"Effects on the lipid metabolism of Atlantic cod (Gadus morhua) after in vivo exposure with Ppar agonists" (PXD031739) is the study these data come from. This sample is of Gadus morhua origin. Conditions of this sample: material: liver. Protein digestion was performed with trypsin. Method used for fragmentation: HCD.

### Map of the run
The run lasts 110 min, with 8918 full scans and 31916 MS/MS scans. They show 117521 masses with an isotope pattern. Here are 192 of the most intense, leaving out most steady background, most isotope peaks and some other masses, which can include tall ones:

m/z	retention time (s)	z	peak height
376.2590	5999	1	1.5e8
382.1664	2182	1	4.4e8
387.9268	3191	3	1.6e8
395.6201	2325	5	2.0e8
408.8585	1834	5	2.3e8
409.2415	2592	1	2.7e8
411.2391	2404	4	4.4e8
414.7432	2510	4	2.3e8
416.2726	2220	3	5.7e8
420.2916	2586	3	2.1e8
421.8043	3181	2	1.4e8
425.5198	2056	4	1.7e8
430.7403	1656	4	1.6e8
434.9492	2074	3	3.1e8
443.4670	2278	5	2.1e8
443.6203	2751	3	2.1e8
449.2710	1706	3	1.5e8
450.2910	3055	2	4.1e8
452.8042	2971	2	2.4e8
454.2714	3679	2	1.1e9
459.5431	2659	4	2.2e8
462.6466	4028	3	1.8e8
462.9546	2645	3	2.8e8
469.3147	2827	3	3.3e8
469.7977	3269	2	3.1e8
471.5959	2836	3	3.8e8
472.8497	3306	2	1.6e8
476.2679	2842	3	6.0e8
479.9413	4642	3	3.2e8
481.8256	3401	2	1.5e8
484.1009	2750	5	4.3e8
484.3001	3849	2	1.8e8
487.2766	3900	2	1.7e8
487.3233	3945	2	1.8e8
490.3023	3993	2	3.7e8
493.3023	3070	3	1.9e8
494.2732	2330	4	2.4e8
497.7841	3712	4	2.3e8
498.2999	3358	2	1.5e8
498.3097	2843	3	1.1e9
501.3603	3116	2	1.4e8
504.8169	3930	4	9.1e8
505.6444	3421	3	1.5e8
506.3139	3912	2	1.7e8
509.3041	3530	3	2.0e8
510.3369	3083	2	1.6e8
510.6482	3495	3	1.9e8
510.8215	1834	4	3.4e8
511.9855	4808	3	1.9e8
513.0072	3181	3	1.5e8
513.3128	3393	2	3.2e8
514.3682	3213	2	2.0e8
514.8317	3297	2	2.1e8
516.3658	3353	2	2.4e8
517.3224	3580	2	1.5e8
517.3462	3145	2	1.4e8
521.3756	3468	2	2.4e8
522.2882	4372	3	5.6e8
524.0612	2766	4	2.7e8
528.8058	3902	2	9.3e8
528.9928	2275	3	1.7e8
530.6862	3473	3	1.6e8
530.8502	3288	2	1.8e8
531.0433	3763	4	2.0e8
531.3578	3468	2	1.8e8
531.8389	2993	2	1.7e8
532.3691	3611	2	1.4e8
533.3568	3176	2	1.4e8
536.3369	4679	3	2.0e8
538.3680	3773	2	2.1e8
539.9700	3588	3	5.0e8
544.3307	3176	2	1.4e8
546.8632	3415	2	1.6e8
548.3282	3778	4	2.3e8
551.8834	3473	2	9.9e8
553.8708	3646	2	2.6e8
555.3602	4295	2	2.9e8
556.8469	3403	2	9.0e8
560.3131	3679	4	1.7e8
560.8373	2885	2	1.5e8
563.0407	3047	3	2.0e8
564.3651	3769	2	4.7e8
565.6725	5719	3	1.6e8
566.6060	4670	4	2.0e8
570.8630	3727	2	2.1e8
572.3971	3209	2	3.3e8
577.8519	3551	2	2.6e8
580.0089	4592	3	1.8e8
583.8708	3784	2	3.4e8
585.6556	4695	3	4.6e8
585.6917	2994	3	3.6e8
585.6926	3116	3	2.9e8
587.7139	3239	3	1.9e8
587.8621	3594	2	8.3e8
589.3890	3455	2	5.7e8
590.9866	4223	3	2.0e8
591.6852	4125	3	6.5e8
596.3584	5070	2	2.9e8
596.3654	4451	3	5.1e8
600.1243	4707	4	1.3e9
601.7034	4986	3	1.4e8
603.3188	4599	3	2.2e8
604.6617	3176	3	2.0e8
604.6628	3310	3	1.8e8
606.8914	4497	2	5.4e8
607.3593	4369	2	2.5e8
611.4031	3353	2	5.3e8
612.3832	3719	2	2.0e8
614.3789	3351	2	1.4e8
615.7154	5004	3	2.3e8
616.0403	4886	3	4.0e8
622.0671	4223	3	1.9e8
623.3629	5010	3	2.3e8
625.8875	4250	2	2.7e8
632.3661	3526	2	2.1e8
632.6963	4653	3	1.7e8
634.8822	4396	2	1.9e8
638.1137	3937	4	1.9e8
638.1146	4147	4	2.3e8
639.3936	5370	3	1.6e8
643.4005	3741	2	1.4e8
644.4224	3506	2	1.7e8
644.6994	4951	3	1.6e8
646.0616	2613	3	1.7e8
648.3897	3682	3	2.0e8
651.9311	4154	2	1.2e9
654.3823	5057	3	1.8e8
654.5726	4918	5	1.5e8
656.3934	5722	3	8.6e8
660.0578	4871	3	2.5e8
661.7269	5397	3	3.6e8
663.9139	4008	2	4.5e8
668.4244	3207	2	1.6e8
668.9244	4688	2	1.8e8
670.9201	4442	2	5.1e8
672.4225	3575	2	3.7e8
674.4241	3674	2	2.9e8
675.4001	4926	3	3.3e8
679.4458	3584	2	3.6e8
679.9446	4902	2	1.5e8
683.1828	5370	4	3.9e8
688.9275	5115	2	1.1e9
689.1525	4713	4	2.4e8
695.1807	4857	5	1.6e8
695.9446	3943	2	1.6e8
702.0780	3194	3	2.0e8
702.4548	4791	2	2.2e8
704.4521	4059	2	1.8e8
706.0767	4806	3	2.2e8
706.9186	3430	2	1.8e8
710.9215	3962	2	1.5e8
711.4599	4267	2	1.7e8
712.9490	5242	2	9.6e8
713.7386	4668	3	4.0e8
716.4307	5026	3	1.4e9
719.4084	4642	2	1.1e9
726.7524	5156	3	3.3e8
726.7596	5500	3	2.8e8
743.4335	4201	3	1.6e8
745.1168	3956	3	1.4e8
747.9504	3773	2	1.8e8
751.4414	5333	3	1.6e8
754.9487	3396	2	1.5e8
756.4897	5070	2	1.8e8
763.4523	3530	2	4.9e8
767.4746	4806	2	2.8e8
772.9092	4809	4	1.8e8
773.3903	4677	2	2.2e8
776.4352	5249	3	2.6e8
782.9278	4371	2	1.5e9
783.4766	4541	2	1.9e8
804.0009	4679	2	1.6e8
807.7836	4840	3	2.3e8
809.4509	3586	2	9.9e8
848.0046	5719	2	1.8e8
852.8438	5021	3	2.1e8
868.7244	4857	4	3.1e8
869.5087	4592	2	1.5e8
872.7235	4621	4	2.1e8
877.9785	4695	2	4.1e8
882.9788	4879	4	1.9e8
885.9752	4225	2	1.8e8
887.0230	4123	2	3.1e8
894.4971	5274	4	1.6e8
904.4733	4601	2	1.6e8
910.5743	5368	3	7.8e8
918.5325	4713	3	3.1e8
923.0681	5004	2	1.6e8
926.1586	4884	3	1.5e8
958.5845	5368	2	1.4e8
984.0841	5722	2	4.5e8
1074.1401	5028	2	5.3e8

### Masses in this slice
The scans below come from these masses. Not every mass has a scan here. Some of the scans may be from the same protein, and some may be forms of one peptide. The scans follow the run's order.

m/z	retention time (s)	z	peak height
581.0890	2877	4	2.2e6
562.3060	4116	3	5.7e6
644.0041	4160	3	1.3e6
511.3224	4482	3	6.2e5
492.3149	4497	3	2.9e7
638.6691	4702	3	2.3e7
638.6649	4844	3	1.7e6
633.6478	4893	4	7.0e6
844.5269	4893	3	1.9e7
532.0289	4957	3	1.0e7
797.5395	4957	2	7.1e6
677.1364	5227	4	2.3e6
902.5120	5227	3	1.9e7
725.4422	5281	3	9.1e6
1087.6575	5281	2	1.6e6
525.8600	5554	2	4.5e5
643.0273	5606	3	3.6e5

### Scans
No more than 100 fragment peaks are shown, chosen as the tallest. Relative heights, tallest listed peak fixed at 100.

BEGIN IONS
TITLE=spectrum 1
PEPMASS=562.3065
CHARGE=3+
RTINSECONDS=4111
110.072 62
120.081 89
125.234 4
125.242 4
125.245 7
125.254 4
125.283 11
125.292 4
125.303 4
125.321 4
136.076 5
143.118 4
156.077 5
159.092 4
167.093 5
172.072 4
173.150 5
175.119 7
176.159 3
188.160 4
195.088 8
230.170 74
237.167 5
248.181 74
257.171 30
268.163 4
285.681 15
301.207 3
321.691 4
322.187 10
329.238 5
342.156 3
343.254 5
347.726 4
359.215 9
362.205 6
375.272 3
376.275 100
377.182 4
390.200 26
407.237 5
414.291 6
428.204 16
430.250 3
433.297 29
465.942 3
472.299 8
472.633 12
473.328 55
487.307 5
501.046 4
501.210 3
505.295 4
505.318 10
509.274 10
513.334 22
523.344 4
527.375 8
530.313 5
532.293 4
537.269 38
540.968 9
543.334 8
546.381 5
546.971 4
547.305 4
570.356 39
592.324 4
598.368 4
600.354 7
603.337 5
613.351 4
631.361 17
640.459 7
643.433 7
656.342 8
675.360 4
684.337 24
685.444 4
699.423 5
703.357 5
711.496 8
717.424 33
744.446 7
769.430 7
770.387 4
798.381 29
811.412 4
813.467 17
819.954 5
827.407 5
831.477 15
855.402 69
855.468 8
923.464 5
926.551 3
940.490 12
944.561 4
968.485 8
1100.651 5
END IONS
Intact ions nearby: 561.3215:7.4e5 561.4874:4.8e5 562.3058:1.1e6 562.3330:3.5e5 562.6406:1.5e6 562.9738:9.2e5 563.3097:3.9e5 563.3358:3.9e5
Candidate: (+229.16)-C(+57.02)FFNGIFGHK(+229.16), almost certain
Source protein: Fatty acid amide hydrolase 2b (faah2b, A0A8C4YZX7)
Matched peaks:
ion	m/z
y_1	376.275
immonium F	120.081
cleaved tag	230.170
b_5	855.402
immonium H	110.072
y_3	570.356
b_2	537.269
y_4	717.424
y_2^2	257.171
b_4	798.381
b_1	390.200
b_3	684.337
y_2	513.334
y_3^2	285.681
a_6	940.490
a_2	509.274
y_4^2	359.215
b_6	968.485
int GH	195.088
a_3	656.342
a_1	362.205
int GH-28	167.093
a_5	827.407
int NG	172.072
a_4	770.387
int FGH	342.156

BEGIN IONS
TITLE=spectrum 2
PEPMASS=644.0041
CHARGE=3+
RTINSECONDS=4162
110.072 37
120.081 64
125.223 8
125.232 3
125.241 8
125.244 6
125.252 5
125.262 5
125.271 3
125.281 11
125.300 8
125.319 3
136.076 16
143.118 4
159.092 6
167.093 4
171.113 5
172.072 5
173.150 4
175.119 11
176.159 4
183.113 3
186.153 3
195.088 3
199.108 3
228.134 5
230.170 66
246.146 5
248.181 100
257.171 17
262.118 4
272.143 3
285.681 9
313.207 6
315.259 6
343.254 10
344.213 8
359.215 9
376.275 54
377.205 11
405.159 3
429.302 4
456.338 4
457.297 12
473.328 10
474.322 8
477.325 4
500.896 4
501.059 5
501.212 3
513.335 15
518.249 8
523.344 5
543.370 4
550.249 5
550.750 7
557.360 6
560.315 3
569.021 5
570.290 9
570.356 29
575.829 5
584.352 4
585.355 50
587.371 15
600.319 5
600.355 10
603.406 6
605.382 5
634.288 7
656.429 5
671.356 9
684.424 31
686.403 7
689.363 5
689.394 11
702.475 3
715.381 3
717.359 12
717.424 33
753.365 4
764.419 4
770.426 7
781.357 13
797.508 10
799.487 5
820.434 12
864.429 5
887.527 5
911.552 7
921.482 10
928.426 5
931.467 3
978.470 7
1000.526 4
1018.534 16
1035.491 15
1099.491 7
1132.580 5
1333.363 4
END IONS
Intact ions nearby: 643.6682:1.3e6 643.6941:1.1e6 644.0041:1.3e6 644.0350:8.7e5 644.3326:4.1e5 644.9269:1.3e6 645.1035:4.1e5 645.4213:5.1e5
Candidate: (+229.16)-M(+15.99)PC(+57.02)FFNGIFGHK(+229.16) selected as M+1, almost certain
Source protein: Fatty acid amide hydrolase 2b (faah2b, A0A8C4YZX7)
Matched peaks:
ion	m/z
cleaved tag	230.170
immonium F	120.081
y_1	376.275
immonium H	110.072
y_4	717.424
y_3	570.356
y_2^2	257.171
b_7-64	1035.491
y_2	513.335
b_4	781.357
b_4-64	717.359
b_1	377.205
y_3^2	285.681
b_3-64	570.290
y_4^2	359.215
b_7	1099.491
b_3	634.288
b_6-64	978.470
b_5-64	864.429
b_5	928.426
y_6	887.527
a_4	753.365
int PC(+57.02)F	405.159

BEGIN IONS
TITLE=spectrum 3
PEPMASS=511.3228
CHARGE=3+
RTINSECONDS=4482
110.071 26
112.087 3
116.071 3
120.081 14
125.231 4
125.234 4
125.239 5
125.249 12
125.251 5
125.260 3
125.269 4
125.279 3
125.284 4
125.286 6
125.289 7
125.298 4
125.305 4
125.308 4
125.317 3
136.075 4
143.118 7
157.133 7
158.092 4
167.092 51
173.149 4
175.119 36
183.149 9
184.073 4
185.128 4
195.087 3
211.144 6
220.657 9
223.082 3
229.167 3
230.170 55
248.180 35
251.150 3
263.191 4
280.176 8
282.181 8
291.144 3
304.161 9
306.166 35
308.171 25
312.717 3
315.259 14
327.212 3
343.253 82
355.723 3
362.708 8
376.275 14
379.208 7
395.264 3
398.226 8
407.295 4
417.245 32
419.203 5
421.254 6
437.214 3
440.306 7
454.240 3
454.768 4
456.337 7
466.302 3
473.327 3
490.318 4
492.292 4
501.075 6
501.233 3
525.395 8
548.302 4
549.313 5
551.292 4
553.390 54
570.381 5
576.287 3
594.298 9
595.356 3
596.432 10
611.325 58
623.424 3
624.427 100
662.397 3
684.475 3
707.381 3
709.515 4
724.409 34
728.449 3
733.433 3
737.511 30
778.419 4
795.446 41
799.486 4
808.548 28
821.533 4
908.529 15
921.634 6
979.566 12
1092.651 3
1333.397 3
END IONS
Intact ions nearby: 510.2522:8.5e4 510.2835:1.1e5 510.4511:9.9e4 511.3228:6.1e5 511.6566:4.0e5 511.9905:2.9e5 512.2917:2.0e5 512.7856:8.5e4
Candidate: (+229.16)-LPLALALH(+57.02)LER, highly likely
Source protein: Fatty acid amide hydrolase 2b (faah2b, A0A8C4YZX7)
Matched peaks:
ion	m/z
b_4	624.427
b_1	343.253
y_4	611.325
cleaved tag	230.170
b_3	553.390
y_6	795.446
y_1	175.119
y_4^2	306.166
y_5	724.409
y_3	417.245
b_5	737.511
b_6	808.548
immonium H	110.071
int LH(+57.02)	308.171
y_7	908.529
a_1	315.259
y_8	979.566
a_4	596.432
int PL-28	183.149
y_4-17	594.298
y_2	304.161
a_3	525.395
int PLA	282.181
y_5^2	362.708
int LH(+57.02)-28	280.176
y_6^2	398.226
b_2	440.306
int ALH(+57.02)	379.208
int LA-28	157.133
int PL	211.144
b_7	921.634
int LH(+57.02)L	421.254
int H(+57.02)LE-18	419.203
int LALH(+57.02)	492.292
y_1-17	158.092
y_7^2	454.768
a_5	709.515
y_6-17	778.419
int LA	185.128
y_5-17	707.381
y_9	1092.651
immonium R-17	112.087
int PLALA	466.302
int H(+57.02)LE	437.214
int PLAL	395.264
y_10^2	595.356

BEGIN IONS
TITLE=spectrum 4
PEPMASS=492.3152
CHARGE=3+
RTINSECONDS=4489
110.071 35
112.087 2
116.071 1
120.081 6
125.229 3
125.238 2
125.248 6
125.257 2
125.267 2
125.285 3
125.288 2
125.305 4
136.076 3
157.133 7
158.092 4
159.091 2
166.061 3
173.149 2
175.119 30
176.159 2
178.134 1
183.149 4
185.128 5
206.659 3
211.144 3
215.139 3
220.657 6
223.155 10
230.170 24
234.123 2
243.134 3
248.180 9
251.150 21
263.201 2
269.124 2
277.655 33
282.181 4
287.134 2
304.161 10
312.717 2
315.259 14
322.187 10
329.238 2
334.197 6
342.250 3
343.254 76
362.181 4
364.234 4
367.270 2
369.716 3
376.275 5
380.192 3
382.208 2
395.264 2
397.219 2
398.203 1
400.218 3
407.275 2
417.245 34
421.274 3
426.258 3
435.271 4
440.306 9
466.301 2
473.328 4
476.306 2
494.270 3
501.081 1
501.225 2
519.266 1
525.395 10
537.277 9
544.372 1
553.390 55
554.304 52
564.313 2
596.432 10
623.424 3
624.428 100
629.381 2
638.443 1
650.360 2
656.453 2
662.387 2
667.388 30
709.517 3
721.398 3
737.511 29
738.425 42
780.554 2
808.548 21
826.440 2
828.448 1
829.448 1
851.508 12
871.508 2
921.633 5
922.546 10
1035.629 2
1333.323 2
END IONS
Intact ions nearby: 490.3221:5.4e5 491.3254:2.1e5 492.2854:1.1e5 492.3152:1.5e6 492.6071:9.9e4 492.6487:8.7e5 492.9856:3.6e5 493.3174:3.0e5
Against scan 3, this peptide measures about 57.02 Da lighter. Recurring here: that scan's b_3, b_4, b_5, b_6, b_7, y_1, y_2 and y_3. Moved by the same mass, divided by the ion's charge: that scan's y_4 to 554.304, y_4^2 to 277.655, y_5 to 667.388, y_5^2 to 334.197, y_6 to 738.425.
Candidate: (+229.16)-LPLALALHLER, almost certain
Source protein: Fatty acid amide hydrolase 2b (faah2b, A0A8C4YZX7)
Matched peaks:
ion	m/z
b_4	624.428
b_1	343.254
b_3	553.390
y_4	554.304
y_6	738.425
immonium H	110.071
y_3	417.245
y_4^2	277.655
y_1	175.119
y_5	667.388
b_5	737.511
cleaved tag	230.170
b_6	808.548
int LH	251.150
a_1	315.259
y_7	851.508
a_4	596.432
y_2	304.161
int ALH	322.187
y_8	922.546
a_3	525.395
int LH-28	223.155
y_4-17	537.277
b_2	440.306
int LA-28	157.133
y_5^2	334.197
b_7	921.633
int LA	185.128
int PLA	282.181
int PL-28	183.149
int HLE-18	362.181
int LALH	435.271
y_1-17	158.092
int LHL	364.234
int PL	211.144
y_3-17	400.218
int LE	243.134
y_6^2	369.716
a_5	709.517
y_6-17	721.398
int HLE	380.192
int LE-28	215.139
y_7^2	426.258
y_5-17	650.360
y_9	1035.629
a_6	780.554
immonium R-17	112.087
y_2-17	287.134
int PLALA	466.301
int PLAL	395.264

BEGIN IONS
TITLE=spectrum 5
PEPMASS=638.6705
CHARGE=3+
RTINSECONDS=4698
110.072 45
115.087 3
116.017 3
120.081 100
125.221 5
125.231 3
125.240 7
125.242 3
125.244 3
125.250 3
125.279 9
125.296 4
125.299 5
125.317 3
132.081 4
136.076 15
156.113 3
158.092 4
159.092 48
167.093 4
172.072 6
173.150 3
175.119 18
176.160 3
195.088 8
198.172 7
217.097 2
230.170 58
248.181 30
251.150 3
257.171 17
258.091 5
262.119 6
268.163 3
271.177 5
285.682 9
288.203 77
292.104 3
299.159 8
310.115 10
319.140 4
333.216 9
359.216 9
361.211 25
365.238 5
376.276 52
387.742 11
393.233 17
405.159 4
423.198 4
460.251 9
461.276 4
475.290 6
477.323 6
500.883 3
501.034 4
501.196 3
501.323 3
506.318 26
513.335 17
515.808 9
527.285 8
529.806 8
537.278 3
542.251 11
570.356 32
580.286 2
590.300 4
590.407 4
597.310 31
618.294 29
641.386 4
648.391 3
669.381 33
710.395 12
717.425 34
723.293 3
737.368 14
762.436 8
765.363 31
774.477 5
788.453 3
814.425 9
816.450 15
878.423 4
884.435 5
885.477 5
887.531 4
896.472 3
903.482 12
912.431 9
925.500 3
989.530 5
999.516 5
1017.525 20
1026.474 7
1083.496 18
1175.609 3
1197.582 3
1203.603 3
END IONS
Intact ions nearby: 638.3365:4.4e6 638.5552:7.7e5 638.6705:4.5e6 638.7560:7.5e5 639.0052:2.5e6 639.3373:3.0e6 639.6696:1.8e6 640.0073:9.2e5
Candidate: (+229.16)-MPC(+57.02)FFNGIFGHK(+229.16) selected as M+1, almost certain
Source protein: Fatty acid amide hydrolase 2b (faah2b, A0A8C4YZX7)
Matched peaks:
ion	m/z
immonium F	120.081
cleaved tag	230.170
y_1	376.276
immonium H	110.072
y_4	717.425
y_3	570.356
b_4	765.363
b_3	618.294
b_1	361.211
b_7	1083.496
y_2	513.335
y_2^2	257.171
a_4	737.368
y_4^2	359.216
y_3^2	285.682
a_1	333.216
b_5	912.431
b_6	1026.474
a_5	884.435
a_3	590.300
y_6	887.531
int PC(+57.02)F	405.159
int FNG	319.140
int PC(+57.02)FFNG	723.293

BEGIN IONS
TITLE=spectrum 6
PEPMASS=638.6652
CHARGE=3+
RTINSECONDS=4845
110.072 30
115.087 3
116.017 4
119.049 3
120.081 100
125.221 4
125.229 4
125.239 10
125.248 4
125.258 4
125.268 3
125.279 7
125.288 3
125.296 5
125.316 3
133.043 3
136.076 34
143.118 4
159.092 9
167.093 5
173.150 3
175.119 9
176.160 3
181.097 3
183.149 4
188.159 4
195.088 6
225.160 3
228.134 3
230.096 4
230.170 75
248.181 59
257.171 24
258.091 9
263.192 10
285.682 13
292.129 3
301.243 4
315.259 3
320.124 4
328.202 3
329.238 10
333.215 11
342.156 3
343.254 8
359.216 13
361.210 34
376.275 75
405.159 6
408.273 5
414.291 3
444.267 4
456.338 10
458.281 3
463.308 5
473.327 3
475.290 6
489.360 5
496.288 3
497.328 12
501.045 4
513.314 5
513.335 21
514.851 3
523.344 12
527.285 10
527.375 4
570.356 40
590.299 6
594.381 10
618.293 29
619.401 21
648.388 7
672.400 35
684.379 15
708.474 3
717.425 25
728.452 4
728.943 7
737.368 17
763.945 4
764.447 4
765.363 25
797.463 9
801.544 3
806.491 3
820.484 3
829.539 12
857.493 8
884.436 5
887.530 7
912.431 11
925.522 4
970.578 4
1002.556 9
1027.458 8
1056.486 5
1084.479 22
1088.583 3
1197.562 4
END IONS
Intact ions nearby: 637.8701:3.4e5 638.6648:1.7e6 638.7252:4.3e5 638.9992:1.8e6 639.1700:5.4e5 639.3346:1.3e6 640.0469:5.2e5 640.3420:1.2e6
Compared with scan 1, the neutral mass is about 229.08 Da heavier. Shared peaks include that scan's y_1, y_2, y_2^2, y_3, y_3^2, y_4 and y_4^2. Shifted by that mass: scan 1's b_4 to 1027.458 (b_6 here), b_5 to 1084.479 (b_7 here), b_6 to 1197.562 (b_8 here).
Candidate: (+229.16)-MPC(+57.02)FFN(+0.98)GIFGHK(+229.16), almost certain
Source protein: Fatty acid amide hydrolase 2b (faah2b, A0A8C4YZX7)
Matched peaks:
ion	m/z
immonium F	120.081
cleaved tag	230.170
y_1	376.275
y_3	570.356
b_1	361.210
immonium H	110.072
b_3	618.293
y_4	717.425
b_4	765.363
y_2^2	257.171
b_7	1084.479
y_2	513.335
a_4	737.368
y_4^2	359.216
y_3^2	285.682
a_1	333.215
b_5	912.431
y_7	1002.556
int PC(+57.02)	258.091
b_6	1027.458
y_6	887.530
int PC(+57.02)F	405.159
a_3	590.299
int GH	195.088
a_7	1056.486
a_5	884.436
int GH-28	167.093
y_6^2	444.267
b_8	1197.562
int PC(+57.02)-28	230.096
int FN(+0.98)G	320.124
immonium C(cam)	133.043
int FGH	342.156

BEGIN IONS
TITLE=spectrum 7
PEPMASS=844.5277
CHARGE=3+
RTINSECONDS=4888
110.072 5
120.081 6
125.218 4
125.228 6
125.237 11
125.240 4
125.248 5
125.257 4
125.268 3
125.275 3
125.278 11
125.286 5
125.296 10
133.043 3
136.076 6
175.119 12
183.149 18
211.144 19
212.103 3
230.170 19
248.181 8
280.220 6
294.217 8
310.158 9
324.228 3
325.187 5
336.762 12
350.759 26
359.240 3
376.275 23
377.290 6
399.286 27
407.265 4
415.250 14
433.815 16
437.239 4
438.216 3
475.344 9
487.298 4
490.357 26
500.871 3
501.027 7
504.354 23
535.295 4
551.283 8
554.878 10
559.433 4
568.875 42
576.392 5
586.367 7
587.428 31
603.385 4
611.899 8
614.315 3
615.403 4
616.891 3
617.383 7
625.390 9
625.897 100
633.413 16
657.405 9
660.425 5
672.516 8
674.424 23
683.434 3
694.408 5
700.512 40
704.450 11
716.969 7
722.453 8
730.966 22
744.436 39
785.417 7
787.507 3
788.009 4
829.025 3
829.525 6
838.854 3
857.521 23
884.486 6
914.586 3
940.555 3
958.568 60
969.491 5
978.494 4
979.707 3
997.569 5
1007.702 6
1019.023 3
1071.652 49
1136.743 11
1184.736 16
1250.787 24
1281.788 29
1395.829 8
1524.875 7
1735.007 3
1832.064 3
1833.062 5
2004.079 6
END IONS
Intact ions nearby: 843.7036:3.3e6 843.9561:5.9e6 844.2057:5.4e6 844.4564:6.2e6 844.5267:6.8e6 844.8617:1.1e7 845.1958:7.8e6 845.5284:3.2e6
Candidate: (+229.16)-K(+229.16)LPPIENPLLTLSAVQLAR, almost certain
Source protein: Fatty acid amide hydrolase 2b (faah2b, A0A8C4YZX7)
Matched peaks:
ion	m/z
b_7^2	625.897
y_9	958.568
y_10	1071.652
b_6^2	568.875
b_2	700.512
y_7	744.436
b_1	587.428
y_12	1281.788
b_3^2	399.286
b_2^2	350.759
b_7	1250.787
b_5^2	504.354
y_8	857.521
b_8^2	674.424
b_9^2	730.966
cleaved tag	230.170
int LP	211.144
int LP-28	183.149
y_11	1184.736
y_1	175.119
b_6	1136.743
int PLLTLS	625.390
y_6	657.405
a_2	672.516
b_1^2	294.217
y_13	1395.829
int PPIEN	551.283
b_9-17^2	722.453
y_14	1524.875
y_5	586.367
b_7-17^2	617.383
b_11-17^2	829.525
b_5	1007.702
int NPL	325.187
y_17 13C	1833.062
b_10^2 13C	788.009
int PPIE	437.239
y_4	487.298
a_1	559.433
b_11-18^2	829.025
int PLL	324.228
y_3	359.240
b_10^2	787.507
y_17	1832.064
a_5	979.707
b_7-18^2	616.891
int NP	212.103
y_16	1735.007
y_9-18	940.555
prec-17^3	838.854

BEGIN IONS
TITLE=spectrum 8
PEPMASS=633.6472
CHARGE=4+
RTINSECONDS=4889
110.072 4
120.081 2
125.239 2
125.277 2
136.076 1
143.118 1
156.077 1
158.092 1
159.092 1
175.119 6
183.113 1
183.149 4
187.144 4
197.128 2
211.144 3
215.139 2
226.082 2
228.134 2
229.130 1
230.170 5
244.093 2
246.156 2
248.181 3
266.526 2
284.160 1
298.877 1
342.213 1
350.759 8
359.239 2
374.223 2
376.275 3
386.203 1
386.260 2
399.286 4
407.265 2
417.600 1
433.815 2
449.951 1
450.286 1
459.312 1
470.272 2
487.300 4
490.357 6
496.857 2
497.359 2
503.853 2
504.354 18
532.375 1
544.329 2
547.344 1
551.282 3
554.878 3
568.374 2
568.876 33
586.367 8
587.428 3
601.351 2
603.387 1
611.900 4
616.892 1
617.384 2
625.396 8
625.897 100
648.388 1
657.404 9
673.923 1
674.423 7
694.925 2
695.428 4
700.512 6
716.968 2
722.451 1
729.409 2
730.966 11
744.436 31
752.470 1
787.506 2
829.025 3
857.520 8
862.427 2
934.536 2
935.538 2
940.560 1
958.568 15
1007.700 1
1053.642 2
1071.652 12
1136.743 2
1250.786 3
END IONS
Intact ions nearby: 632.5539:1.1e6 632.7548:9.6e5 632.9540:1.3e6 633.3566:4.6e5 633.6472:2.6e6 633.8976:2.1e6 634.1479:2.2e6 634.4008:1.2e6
The same neutral mass as scan 7, in a different charge state and at about the same time. Recurring here: that scan's y_3, y_4, y_5, y_6, y_7, y_8, y_9 and y_10.
Candidate: (+229.16)-K(+229.16)LPPIENPLLTLSAVQLAR, almost certain
Source protein: Fatty acid amide hydrolase 2b (faah2b, A0A8C4YZX7)
Matched peaks:
ion	m/z
b_7^2	625.897
b_6^2	568.876
y_7	744.436
b_5^2	504.354
y_9	958.568
y_10	1071.652
b_9^2	730.966
y_6	657.404
y_8	857.520
y_5	586.367
b_2^2	350.759
int PLLTLS	625.396
b_8^2	674.423
b_2	700.512
y_1	175.119
cleaved tag	230.170
b_3^2	399.286
int LP-28	183.149
y_4	487.300
int LT-28	187.144
b_1	587.428
b_7	1250.786
int PPIEN	551.282
b_11-18^2	829.025
int LP	211.144
int EN-18	226.082
b_7-17^2	617.384
y_10-18	1053.642
y_3	359.239
y_2	246.156
int VQ	228.134
int LT	215.139
b_6	1136.743
b_10^2	787.506
int LT-18	197.128
int EN	244.093
y_4-17	470.272
b_9-17^2	722.451
y_3-17	342.213
y_9-18	940.560
y_2-17	229.130
b_5	1007.700
b_7-18^2	616.892
y_1-17	158.092
int SAVQ	386.203

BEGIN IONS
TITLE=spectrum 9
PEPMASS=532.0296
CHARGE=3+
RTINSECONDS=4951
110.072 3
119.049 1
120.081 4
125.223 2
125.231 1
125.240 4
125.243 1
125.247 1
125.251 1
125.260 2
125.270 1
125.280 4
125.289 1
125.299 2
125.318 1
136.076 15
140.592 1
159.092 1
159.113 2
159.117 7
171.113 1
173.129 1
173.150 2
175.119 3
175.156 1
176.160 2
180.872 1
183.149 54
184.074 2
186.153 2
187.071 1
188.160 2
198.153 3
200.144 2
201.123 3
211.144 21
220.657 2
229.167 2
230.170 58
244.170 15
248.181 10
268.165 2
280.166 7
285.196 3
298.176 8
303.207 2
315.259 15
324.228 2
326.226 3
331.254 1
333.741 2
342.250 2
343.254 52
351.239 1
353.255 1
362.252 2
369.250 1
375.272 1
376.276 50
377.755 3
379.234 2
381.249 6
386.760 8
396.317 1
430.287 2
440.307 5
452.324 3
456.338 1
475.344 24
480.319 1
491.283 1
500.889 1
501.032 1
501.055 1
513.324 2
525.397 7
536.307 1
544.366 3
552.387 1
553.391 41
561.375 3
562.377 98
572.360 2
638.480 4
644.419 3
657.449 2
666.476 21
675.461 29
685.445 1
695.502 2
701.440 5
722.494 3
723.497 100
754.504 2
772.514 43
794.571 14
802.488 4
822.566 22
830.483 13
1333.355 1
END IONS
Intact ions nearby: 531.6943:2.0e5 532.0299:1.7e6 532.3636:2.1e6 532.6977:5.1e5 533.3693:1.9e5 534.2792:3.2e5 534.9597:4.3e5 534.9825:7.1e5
Candidate: (+229.16)-LPLLGVPLSVK(+229.16), almost certain
Source protein: Fatty acid amide hydrolase 2b (faah2b, A0A8C4YZX7)
Matched peaks:
ion	m/z
b_5	723.497
y_3	562.377
cleaved tag	230.170
int PL-28	183.149
b_1	343.254
y_1	376.276
y_5	772.514
b_3	553.391
y_4	675.461
y_2	475.344
b_6	822.566
int PL	211.144
b_4	666.476
a_1	315.259
a_6	794.571
int PLS	298.176
y_5^2	386.760
a_3	525.397
int PLS-18	280.166
int PLLG	381.249
b_2	440.307
a_4	638.480
y_3-18	544.366
y_5-18^2	377.755
int LS	201.123
int PLL	324.228
y_5-18	754.504
y_4-18	657.449
a_5	695.502
int PLLGV	480.319
int LG	171.113
int LS-28	173.129

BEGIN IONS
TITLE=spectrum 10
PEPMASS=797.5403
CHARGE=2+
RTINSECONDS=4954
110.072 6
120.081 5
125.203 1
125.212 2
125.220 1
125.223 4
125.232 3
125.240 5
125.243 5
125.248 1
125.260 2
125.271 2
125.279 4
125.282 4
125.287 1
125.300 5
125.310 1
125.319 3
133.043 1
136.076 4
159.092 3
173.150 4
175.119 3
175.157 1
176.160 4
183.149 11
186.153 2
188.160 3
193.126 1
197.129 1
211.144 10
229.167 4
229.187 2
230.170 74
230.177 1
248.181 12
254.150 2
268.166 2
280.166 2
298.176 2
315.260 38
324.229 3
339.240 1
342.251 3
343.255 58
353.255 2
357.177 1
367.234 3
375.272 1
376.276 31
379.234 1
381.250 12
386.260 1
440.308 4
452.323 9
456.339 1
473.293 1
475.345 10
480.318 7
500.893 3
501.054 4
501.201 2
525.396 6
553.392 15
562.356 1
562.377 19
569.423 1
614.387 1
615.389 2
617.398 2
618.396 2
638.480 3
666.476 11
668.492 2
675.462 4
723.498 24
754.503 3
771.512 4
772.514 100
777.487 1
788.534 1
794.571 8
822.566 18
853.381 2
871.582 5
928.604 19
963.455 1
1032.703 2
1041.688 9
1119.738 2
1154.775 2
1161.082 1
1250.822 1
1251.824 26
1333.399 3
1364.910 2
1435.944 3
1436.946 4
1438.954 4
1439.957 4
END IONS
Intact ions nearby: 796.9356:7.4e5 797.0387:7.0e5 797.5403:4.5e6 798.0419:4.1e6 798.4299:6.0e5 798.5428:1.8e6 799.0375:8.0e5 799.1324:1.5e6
Same neutral mass as scan 9, at another charge and at about the same time. Shared peaks include that scan's b_4, b_5, b_6, y_1, y_2, y_3, y_4 and y_5.
Candidate: (+229.16)-LPLLGVPLSVK(+229.16), almost certain
Source protein: Fatty acid amide hydrolase 2b (faah2b, A0A8C4YZX7)
Matched peaks:
ion	m/z
y_5	772.514
cleaved tag	230.170
b_1	343.255
a_1	315.260
y_1	376.276
y_10	1251.824
b_5	723.498
y_3	562.377
y_7	928.604
b_6	822.566
b_3	553.392
int PLLG	381.250
b_4	666.476
int PL-28	183.149
int PL	211.144
y_2	475.345
y_8	1041.688
a_6	794.571
int PLLGV	480.318
a_3	525.396
y_6	871.582
b_2	440.308
y_4	675.462
a_4	638.480
int LGVP	367.234
int PLL	324.229
y_5-18	754.503
b_9	1119.738
int PLS-18	280.166
y_9	1154.775
int GVP	254.150
int PLS	298.176
b_8	1032.703
int VP	197.129
prec-18^2	788.534

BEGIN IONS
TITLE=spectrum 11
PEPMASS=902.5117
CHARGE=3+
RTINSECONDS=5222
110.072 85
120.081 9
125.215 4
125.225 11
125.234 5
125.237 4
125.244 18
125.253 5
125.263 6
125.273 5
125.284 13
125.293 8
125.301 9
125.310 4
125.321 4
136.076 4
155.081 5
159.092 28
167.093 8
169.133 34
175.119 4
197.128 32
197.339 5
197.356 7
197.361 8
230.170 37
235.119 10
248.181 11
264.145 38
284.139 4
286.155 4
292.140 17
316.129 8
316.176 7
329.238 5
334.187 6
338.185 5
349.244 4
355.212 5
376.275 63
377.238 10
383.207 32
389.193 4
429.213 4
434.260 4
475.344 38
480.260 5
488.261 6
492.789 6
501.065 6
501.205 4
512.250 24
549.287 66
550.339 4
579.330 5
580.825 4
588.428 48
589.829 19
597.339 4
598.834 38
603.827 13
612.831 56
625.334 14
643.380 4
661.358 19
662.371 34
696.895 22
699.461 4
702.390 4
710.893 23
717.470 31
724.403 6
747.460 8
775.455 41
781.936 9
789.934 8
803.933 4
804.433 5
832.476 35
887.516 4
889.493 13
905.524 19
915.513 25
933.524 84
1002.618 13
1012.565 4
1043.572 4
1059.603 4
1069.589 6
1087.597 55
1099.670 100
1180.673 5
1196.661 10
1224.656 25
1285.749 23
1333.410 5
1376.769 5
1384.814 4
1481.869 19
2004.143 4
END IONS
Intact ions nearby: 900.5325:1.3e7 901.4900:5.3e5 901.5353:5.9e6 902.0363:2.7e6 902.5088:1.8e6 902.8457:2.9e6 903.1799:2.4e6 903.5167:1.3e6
Candidate: (+229.16)-FGDLLGTPGHPVWPVWELVK(+229.16), almost certain
Source protein: Fatty acid amide hydrolase 2b (faah2b, A0A8C4YZX7)
Matched peaks:
ion	m/z
y_7	1099.670
immonium H	110.072
b_7	933.524
b_3	549.287
y_1	376.275
b_10^2	612.831
b_9	1087.597
y_3	588.428
b_5	775.455
y_2	475.344
cleaved tag	230.170
b_6	832.476
int PV-28	169.133
b_4	662.371
int PVW	383.207
int PV	197.128
y_4	717.470
immonium W	159.092
b_7-18	915.513
b_10	1224.656
int PVWE	512.250
b_12^2	710.893
y_8	1285.749
y_10	1481.869
a_7	905.524
b_11^2	661.358
int PGH	292.140
int PVWEL	625.334
b_10-18^2	603.827
y_6	1002.618
int HP	235.119
b_1	377.238
a_10	1196.661
immonium F	120.081
int WE	316.129
a_5	747.460
b_9-18	1069.589
int HPV	334.187
int PGHPV	488.261
int PVWELV	724.403
int PVWP	480.260
int PG	155.081
int PVWPV	579.330
b_13^2 13C	804.433
y_8^2	643.380
int WEL	429.213
a_9	1059.603
int WP	284.139
y_9	1384.814
a_1	349.244
int VW	286.155
y_4-18	699.461
b_8-18	1012.565
b_2	434.260
y_7^2	550.339
int PGHP	389.193
b_13^2	803.933

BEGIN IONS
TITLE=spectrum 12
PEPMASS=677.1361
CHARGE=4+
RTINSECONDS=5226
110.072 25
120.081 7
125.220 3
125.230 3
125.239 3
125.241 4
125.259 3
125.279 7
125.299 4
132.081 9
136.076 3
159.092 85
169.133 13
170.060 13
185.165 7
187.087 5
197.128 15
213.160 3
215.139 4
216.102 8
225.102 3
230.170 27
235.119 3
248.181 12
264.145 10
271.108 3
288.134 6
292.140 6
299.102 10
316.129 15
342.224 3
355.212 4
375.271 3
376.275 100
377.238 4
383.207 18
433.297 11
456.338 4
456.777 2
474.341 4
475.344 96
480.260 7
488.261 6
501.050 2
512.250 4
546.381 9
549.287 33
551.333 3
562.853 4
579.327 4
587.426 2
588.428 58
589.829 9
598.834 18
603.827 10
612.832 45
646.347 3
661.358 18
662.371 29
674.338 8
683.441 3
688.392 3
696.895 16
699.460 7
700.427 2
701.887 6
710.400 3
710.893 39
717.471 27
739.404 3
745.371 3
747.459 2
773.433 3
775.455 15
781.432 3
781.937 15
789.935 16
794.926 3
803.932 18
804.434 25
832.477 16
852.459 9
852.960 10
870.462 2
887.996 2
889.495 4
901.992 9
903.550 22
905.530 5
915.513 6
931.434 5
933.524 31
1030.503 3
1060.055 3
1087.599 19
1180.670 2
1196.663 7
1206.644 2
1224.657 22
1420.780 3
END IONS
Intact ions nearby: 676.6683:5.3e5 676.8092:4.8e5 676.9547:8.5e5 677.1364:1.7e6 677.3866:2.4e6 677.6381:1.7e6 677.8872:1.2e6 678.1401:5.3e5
The same neutral mass as scan 11, at another charge and at about the same time. The peaks in common include scan 11's b_10^2, b_11^2, b_12^2, b_13^2, y_1, y_2, y_3 and y_4.
Candidate: (+229.16)-FGDLLGTPGHPVWPVWELVK(+229.16), almost certain
Source protein: Fatty acid amide hydrolase 2b (faah2b, A0A8C4YZX7)
Matched peaks:
ion	m/z
y_1	376.275
y_2	475.344
immonium W	159.092
y_3	588.428
b_10^2	612.832
b_12^2	710.893
b_3	549.287
b_7	933.524
b_4	662.371
cleaved tag	230.170
y_4	717.471
b_13^2 13C	804.434
immonium H	110.072
b_10	1224.657
y_5	903.550
b_9	1087.599
b_13^2	803.932
b_11^2	661.358
int PVW	383.207
b_6	832.477
int PV	197.128
int WE	316.129
b_5	775.455
int PV-28	169.133
b_10-18^2	603.827
b_14^2 13C	852.960
b_15^2	901.992
b_14^2	852.459
int PGHPVW	674.338
int LV-28	185.165
y_4-18	699.460
int PVWP	480.260
immonium F	120.081
a_10	1196.663
int PGH	292.140
b_7-18	915.513
b_12-18^2	701.887
int PGHPV	488.261
int WE-28	288.134
a_7	905.530
int PVWE	512.250
int PVWPV	579.327
b_1	377.238
b_13-18^2	794.926
int LV	213.160
int HP	235.119
b_12	1420.780
a_5	747.459
b_10-18	1206.644

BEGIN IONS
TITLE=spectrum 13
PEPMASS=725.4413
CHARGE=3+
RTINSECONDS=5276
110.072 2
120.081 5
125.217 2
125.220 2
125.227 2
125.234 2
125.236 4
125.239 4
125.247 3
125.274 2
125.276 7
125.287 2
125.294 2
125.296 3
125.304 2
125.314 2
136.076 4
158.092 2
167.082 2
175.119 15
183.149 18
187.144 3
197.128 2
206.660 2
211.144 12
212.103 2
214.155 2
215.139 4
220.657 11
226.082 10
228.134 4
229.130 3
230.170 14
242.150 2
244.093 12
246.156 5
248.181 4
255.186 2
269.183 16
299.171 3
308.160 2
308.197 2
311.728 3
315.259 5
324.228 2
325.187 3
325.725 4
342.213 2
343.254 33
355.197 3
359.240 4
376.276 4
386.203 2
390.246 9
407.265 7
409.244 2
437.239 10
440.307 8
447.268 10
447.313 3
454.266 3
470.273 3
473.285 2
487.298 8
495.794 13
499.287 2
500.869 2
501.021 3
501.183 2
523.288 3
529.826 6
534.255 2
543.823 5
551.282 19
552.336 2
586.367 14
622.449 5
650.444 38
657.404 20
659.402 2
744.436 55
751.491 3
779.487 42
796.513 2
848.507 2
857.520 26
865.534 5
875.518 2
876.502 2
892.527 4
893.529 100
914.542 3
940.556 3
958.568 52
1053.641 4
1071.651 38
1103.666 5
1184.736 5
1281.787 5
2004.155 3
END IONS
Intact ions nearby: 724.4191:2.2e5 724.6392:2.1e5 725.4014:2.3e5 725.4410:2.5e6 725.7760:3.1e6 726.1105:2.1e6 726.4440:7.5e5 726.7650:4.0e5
Relative to scan 8, this peptide measures about 357.26 Da lighter. Shared peaks include scan 8's y_3, y_4, y_5, y_6, y_7, y_8, y_9 and y_10. Shifted by that mass: scan 8's b_2 to 343.254 (b_1 here), b_5 to 650.444 (b_4 here), b_6 to 779.487 (b_5 here), b_7 to 893.529 (b_6 here).
Candidate: (+229.16)-LPPIENPLLTLSAVQLAR, almost certain
Source protein: Fatty acid amide hydrolase 2b (faah2b, A0A8C4YZX7)
Matched peaks:
ion	m/z
b_6	893.529
y_7	744.436
y_9	958.568
b_5	779.487
b_4	650.444
y_10	1071.651
b_1	343.254
y_8	857.520
y_6	657.404
int PPIEN	551.282
int PI-28	183.149
y_1	175.119
y_5	586.367
cleaved tag	230.170
int PI	211.144
int EN	244.093
int EN-18	226.082
int PPIE	437.239
b_2	440.307
y_4	487.298
a_6	865.534
y_11	1184.736
a_4	622.449
y_2	246.156
y_12	1281.787
a_1	315.259
b_8	1103.666
y_10-18	1053.641
y_3	359.240
int LT	215.139
int VQ	228.134
int LT-28	187.144
a_5	751.491
int AVQ	299.171
y_2-17	229.130
y_9-18	940.556
y_4-17	470.273
int NPL	325.187
y_1-17	158.092
b_6-17	876.502
int LT-18	197.128
int SAVQ	386.203
y_3-17	342.213
int PLL	324.228
int NP	212.103
int PPI	308.197
b_6-18	875.518
int QL	242.150
int QL-28	214.155

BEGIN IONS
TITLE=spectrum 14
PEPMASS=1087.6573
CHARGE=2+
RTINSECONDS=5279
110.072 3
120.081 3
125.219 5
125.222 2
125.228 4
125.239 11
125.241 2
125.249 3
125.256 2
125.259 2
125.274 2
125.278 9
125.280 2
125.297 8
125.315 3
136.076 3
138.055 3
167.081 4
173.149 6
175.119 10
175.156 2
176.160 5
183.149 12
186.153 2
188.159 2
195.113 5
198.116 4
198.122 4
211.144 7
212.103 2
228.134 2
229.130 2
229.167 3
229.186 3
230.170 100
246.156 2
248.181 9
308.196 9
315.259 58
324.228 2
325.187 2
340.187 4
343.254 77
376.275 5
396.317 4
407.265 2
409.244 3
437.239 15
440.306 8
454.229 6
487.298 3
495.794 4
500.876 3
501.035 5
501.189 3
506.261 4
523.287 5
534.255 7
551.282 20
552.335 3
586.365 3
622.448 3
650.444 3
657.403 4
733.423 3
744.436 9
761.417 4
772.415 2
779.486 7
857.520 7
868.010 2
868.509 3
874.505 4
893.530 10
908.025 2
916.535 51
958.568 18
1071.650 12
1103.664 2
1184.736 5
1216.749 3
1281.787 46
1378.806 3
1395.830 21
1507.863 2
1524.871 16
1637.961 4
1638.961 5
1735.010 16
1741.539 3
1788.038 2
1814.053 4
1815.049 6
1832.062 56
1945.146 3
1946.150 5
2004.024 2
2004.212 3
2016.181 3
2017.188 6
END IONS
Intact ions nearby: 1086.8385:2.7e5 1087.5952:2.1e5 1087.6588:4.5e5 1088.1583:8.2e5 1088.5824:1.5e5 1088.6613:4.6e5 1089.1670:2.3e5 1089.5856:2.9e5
Same neutral mass as scan 13, in a different charge state and at about the same time. Recurring here: that scan's y_5, y_6, y_7, y_8, y_9, y_10, y_11 and y_12.
Candidate: (+229.16)-LPPIENPLLTLSAVQLAR, almost certain
Source protein: Fatty acid amide hydrolase 2b (faah2b, A0A8C4YZX7)
Matched peaks:
ion	m/z
cleaved tag	230.170
b_1	343.254
a_1	315.259
y_17	1832.062
y_17^2	916.535
y_12	1281.787
y_13	1395.830
int PPIEN	551.282
y_9	958.568
y_14	1524.871
y_16	1735.010
int PPIE	437.239
int PI-28	183.149
y_10	1071.650
y_1	175.119
b_6	893.530
int PPI	308.196
y_7	744.436
b_2	440.306
int PI	211.144
y_8	857.520
b_5	779.486
int PIEN	454.229
y_17-17	1815.049
y_15 13C	1638.961
y_11	1184.736
int PP	195.113
int PIE	340.187
y_15	1637.961
y_6	657.403
y_17-18	1814.053
y_13-17	1378.806
b_4	650.444
a_4	622.448
y_4	487.298
y_5	586.365
b_9	1216.749
y_16^2 13C	868.509
int VQ	228.134
int NP	212.103
b_8	1103.664
y_16^2	868.010
int PLL	324.228
int NPL	325.187
y_17-17^2	908.025
y_2-17	229.130
y_2	246.156

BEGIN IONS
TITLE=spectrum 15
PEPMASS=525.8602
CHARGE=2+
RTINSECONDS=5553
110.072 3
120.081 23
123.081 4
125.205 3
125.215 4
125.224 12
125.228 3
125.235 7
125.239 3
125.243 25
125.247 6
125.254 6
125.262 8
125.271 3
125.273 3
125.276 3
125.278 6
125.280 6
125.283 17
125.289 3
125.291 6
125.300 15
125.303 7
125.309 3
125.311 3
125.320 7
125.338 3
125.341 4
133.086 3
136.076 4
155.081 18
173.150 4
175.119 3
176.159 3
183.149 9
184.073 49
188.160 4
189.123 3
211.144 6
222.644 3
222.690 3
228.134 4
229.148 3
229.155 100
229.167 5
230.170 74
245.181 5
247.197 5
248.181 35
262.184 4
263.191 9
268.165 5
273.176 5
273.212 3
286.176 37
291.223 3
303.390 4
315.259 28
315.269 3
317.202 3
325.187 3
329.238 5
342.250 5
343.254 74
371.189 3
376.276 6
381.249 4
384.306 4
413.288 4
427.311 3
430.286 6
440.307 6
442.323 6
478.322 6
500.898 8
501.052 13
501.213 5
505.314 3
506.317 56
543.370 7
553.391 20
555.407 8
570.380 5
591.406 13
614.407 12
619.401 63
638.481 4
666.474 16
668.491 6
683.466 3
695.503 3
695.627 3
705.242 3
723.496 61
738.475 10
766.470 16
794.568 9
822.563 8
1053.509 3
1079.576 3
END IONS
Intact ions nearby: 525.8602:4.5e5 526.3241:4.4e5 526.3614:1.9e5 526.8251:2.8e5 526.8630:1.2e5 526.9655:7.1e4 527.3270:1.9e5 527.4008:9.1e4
Against scan 10, the neutral mass is about 543.36 Da lighter. Recurring here: scan 10's b_1, b_2, b_3, b_4, b_5 and b_6. Moved by the same mass: that scan's y_5 to 229.155 (y_2 here).
Candidate: (+229.16)-LPLLGVPL, highly likely
Source protein: Fatty acid amide hydrolase 2b (faah2b, A0A8C4YZX7)
Matched peaks:
ion	m/z
y_2	229.155
cleaved tag	230.170
b_1	343.254
b_5	723.496
a_1	315.259
b_3	553.391
b_4	666.474
a_6	794.568
b_6	822.563
y_2-18	211.144
b_2	440.307
int PLLG	381.249
a_4	638.481
a_5	695.503

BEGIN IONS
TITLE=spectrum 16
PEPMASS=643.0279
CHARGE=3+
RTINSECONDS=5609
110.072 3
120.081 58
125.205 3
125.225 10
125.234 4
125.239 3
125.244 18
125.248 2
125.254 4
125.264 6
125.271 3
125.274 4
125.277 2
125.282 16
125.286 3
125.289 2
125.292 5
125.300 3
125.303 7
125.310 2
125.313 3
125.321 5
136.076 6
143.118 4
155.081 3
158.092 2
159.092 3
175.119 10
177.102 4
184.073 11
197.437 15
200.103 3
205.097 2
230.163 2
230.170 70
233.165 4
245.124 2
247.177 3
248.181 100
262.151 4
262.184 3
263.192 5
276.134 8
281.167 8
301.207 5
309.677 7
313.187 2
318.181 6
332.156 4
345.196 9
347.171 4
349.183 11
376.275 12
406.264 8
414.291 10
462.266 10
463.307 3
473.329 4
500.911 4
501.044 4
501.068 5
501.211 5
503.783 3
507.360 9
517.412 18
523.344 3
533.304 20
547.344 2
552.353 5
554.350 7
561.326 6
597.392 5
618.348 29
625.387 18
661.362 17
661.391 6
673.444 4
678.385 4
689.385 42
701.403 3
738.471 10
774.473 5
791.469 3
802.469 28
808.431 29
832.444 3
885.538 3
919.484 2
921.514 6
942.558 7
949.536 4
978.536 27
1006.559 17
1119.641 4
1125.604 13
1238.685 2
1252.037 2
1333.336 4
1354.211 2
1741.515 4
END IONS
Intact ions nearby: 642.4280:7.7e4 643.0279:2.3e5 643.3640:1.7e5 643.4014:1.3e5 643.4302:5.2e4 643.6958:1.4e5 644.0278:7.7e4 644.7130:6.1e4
Candidate: (+229.16)-ALM(+15.99)GALFGLFQALSSR, almost certain
Source protein: Fatty acid amide hydrolase 2b (faah2b, A0A8C4YZX7)
Matched peaks:
ion	m/z
cleaved tag	230.170
immonium F	120.081
b_5	689.385
y_7	808.431
b_4	618.348
b_6	802.469
y_9	978.536
y_5	533.304
b_5-64	625.387
b_8	1006.559
y_6	661.362
y_10	1125.604
y_3	349.183
y_4	462.266
y_1	175.119
b_6-64	738.471
b_2	414.291
b_8-64	942.558
b_4-64	554.350
y_8	921.514
a_5	661.391
int LFG	318.181
b_3	561.326
a_6	774.473
b_1	301.207
int FQA	347.171
y_3-17	332.156
b_9	1119.641
b_7	949.536
y_2	262.151
b_7-64	885.538
y_2-17	245.124
y_1-17	158.092
int QAL	313.187
y_11	1238.685

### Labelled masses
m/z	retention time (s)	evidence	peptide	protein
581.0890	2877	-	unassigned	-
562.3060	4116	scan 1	(+229.16)-C(+57.02)FFNGIFGHK(+229.16)	faah2b
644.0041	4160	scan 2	(+229.16)-M(+15.99)PC(+57.02)FFNGIFGHK(+229.16) selected as M+1	faah2b
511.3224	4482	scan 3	(+229.16)-LPLALALH(+57.02)LER	faah2b
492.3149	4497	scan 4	(+229.16)-LPLALALHLER	faah2b
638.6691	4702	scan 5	(+229.16)-MPC(+57.02)FFNGIFGHK(+229.16) selected as M+1	faah2b
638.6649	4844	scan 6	(+229.16)-MPC(+57.02)FFN(+0.98)GIFGHK(+229.16)	faah2b
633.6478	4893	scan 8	(+229.16)-K(+229.16)LPPIENPLLTLSAVQLAR	faah2b
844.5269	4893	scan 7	(+229.16)-K(+229.16)LPPIENPLLTLSAVQLAR	faah2b
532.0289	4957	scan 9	(+229.16)-LPLLGVPLSVK(+229.16)	faah2b
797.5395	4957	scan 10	(+229.16)-LPLLGVPLSVK(+229.16)	faah2b
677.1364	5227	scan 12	(+229.16)-FGDLLGTPGHPVWPVWELVK(+229.16)	faah2b
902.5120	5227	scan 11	(+229.16)-FGDLLGTPGHPVWPVWELVK(+229.16)	faah2b
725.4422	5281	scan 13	(+229.16)-LPPIENPLLTLSAVQLAR	faah2b
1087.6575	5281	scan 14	(+229.16)-LPPIENPLLTLSAVQLAR	faah2b
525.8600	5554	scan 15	(+229.16)-LPLLGVPL	faah2b
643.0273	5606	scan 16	(+229.16)-ALM(+15.99)GALFGLFQALSSR	faah2b

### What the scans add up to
- Scans 1, 2, 3, 4, 5, 6, 7, 8, 9, 10, 11, 12, 13, 14, 15 and 16: 9 peptides of Fatty acid amide hydrolase 2b (faah2b, A0A8C4YZX7). These scans cover residues 16-31, 37-55, 118-128, 230-241, 374-393 and 506-516 of its 527 residues.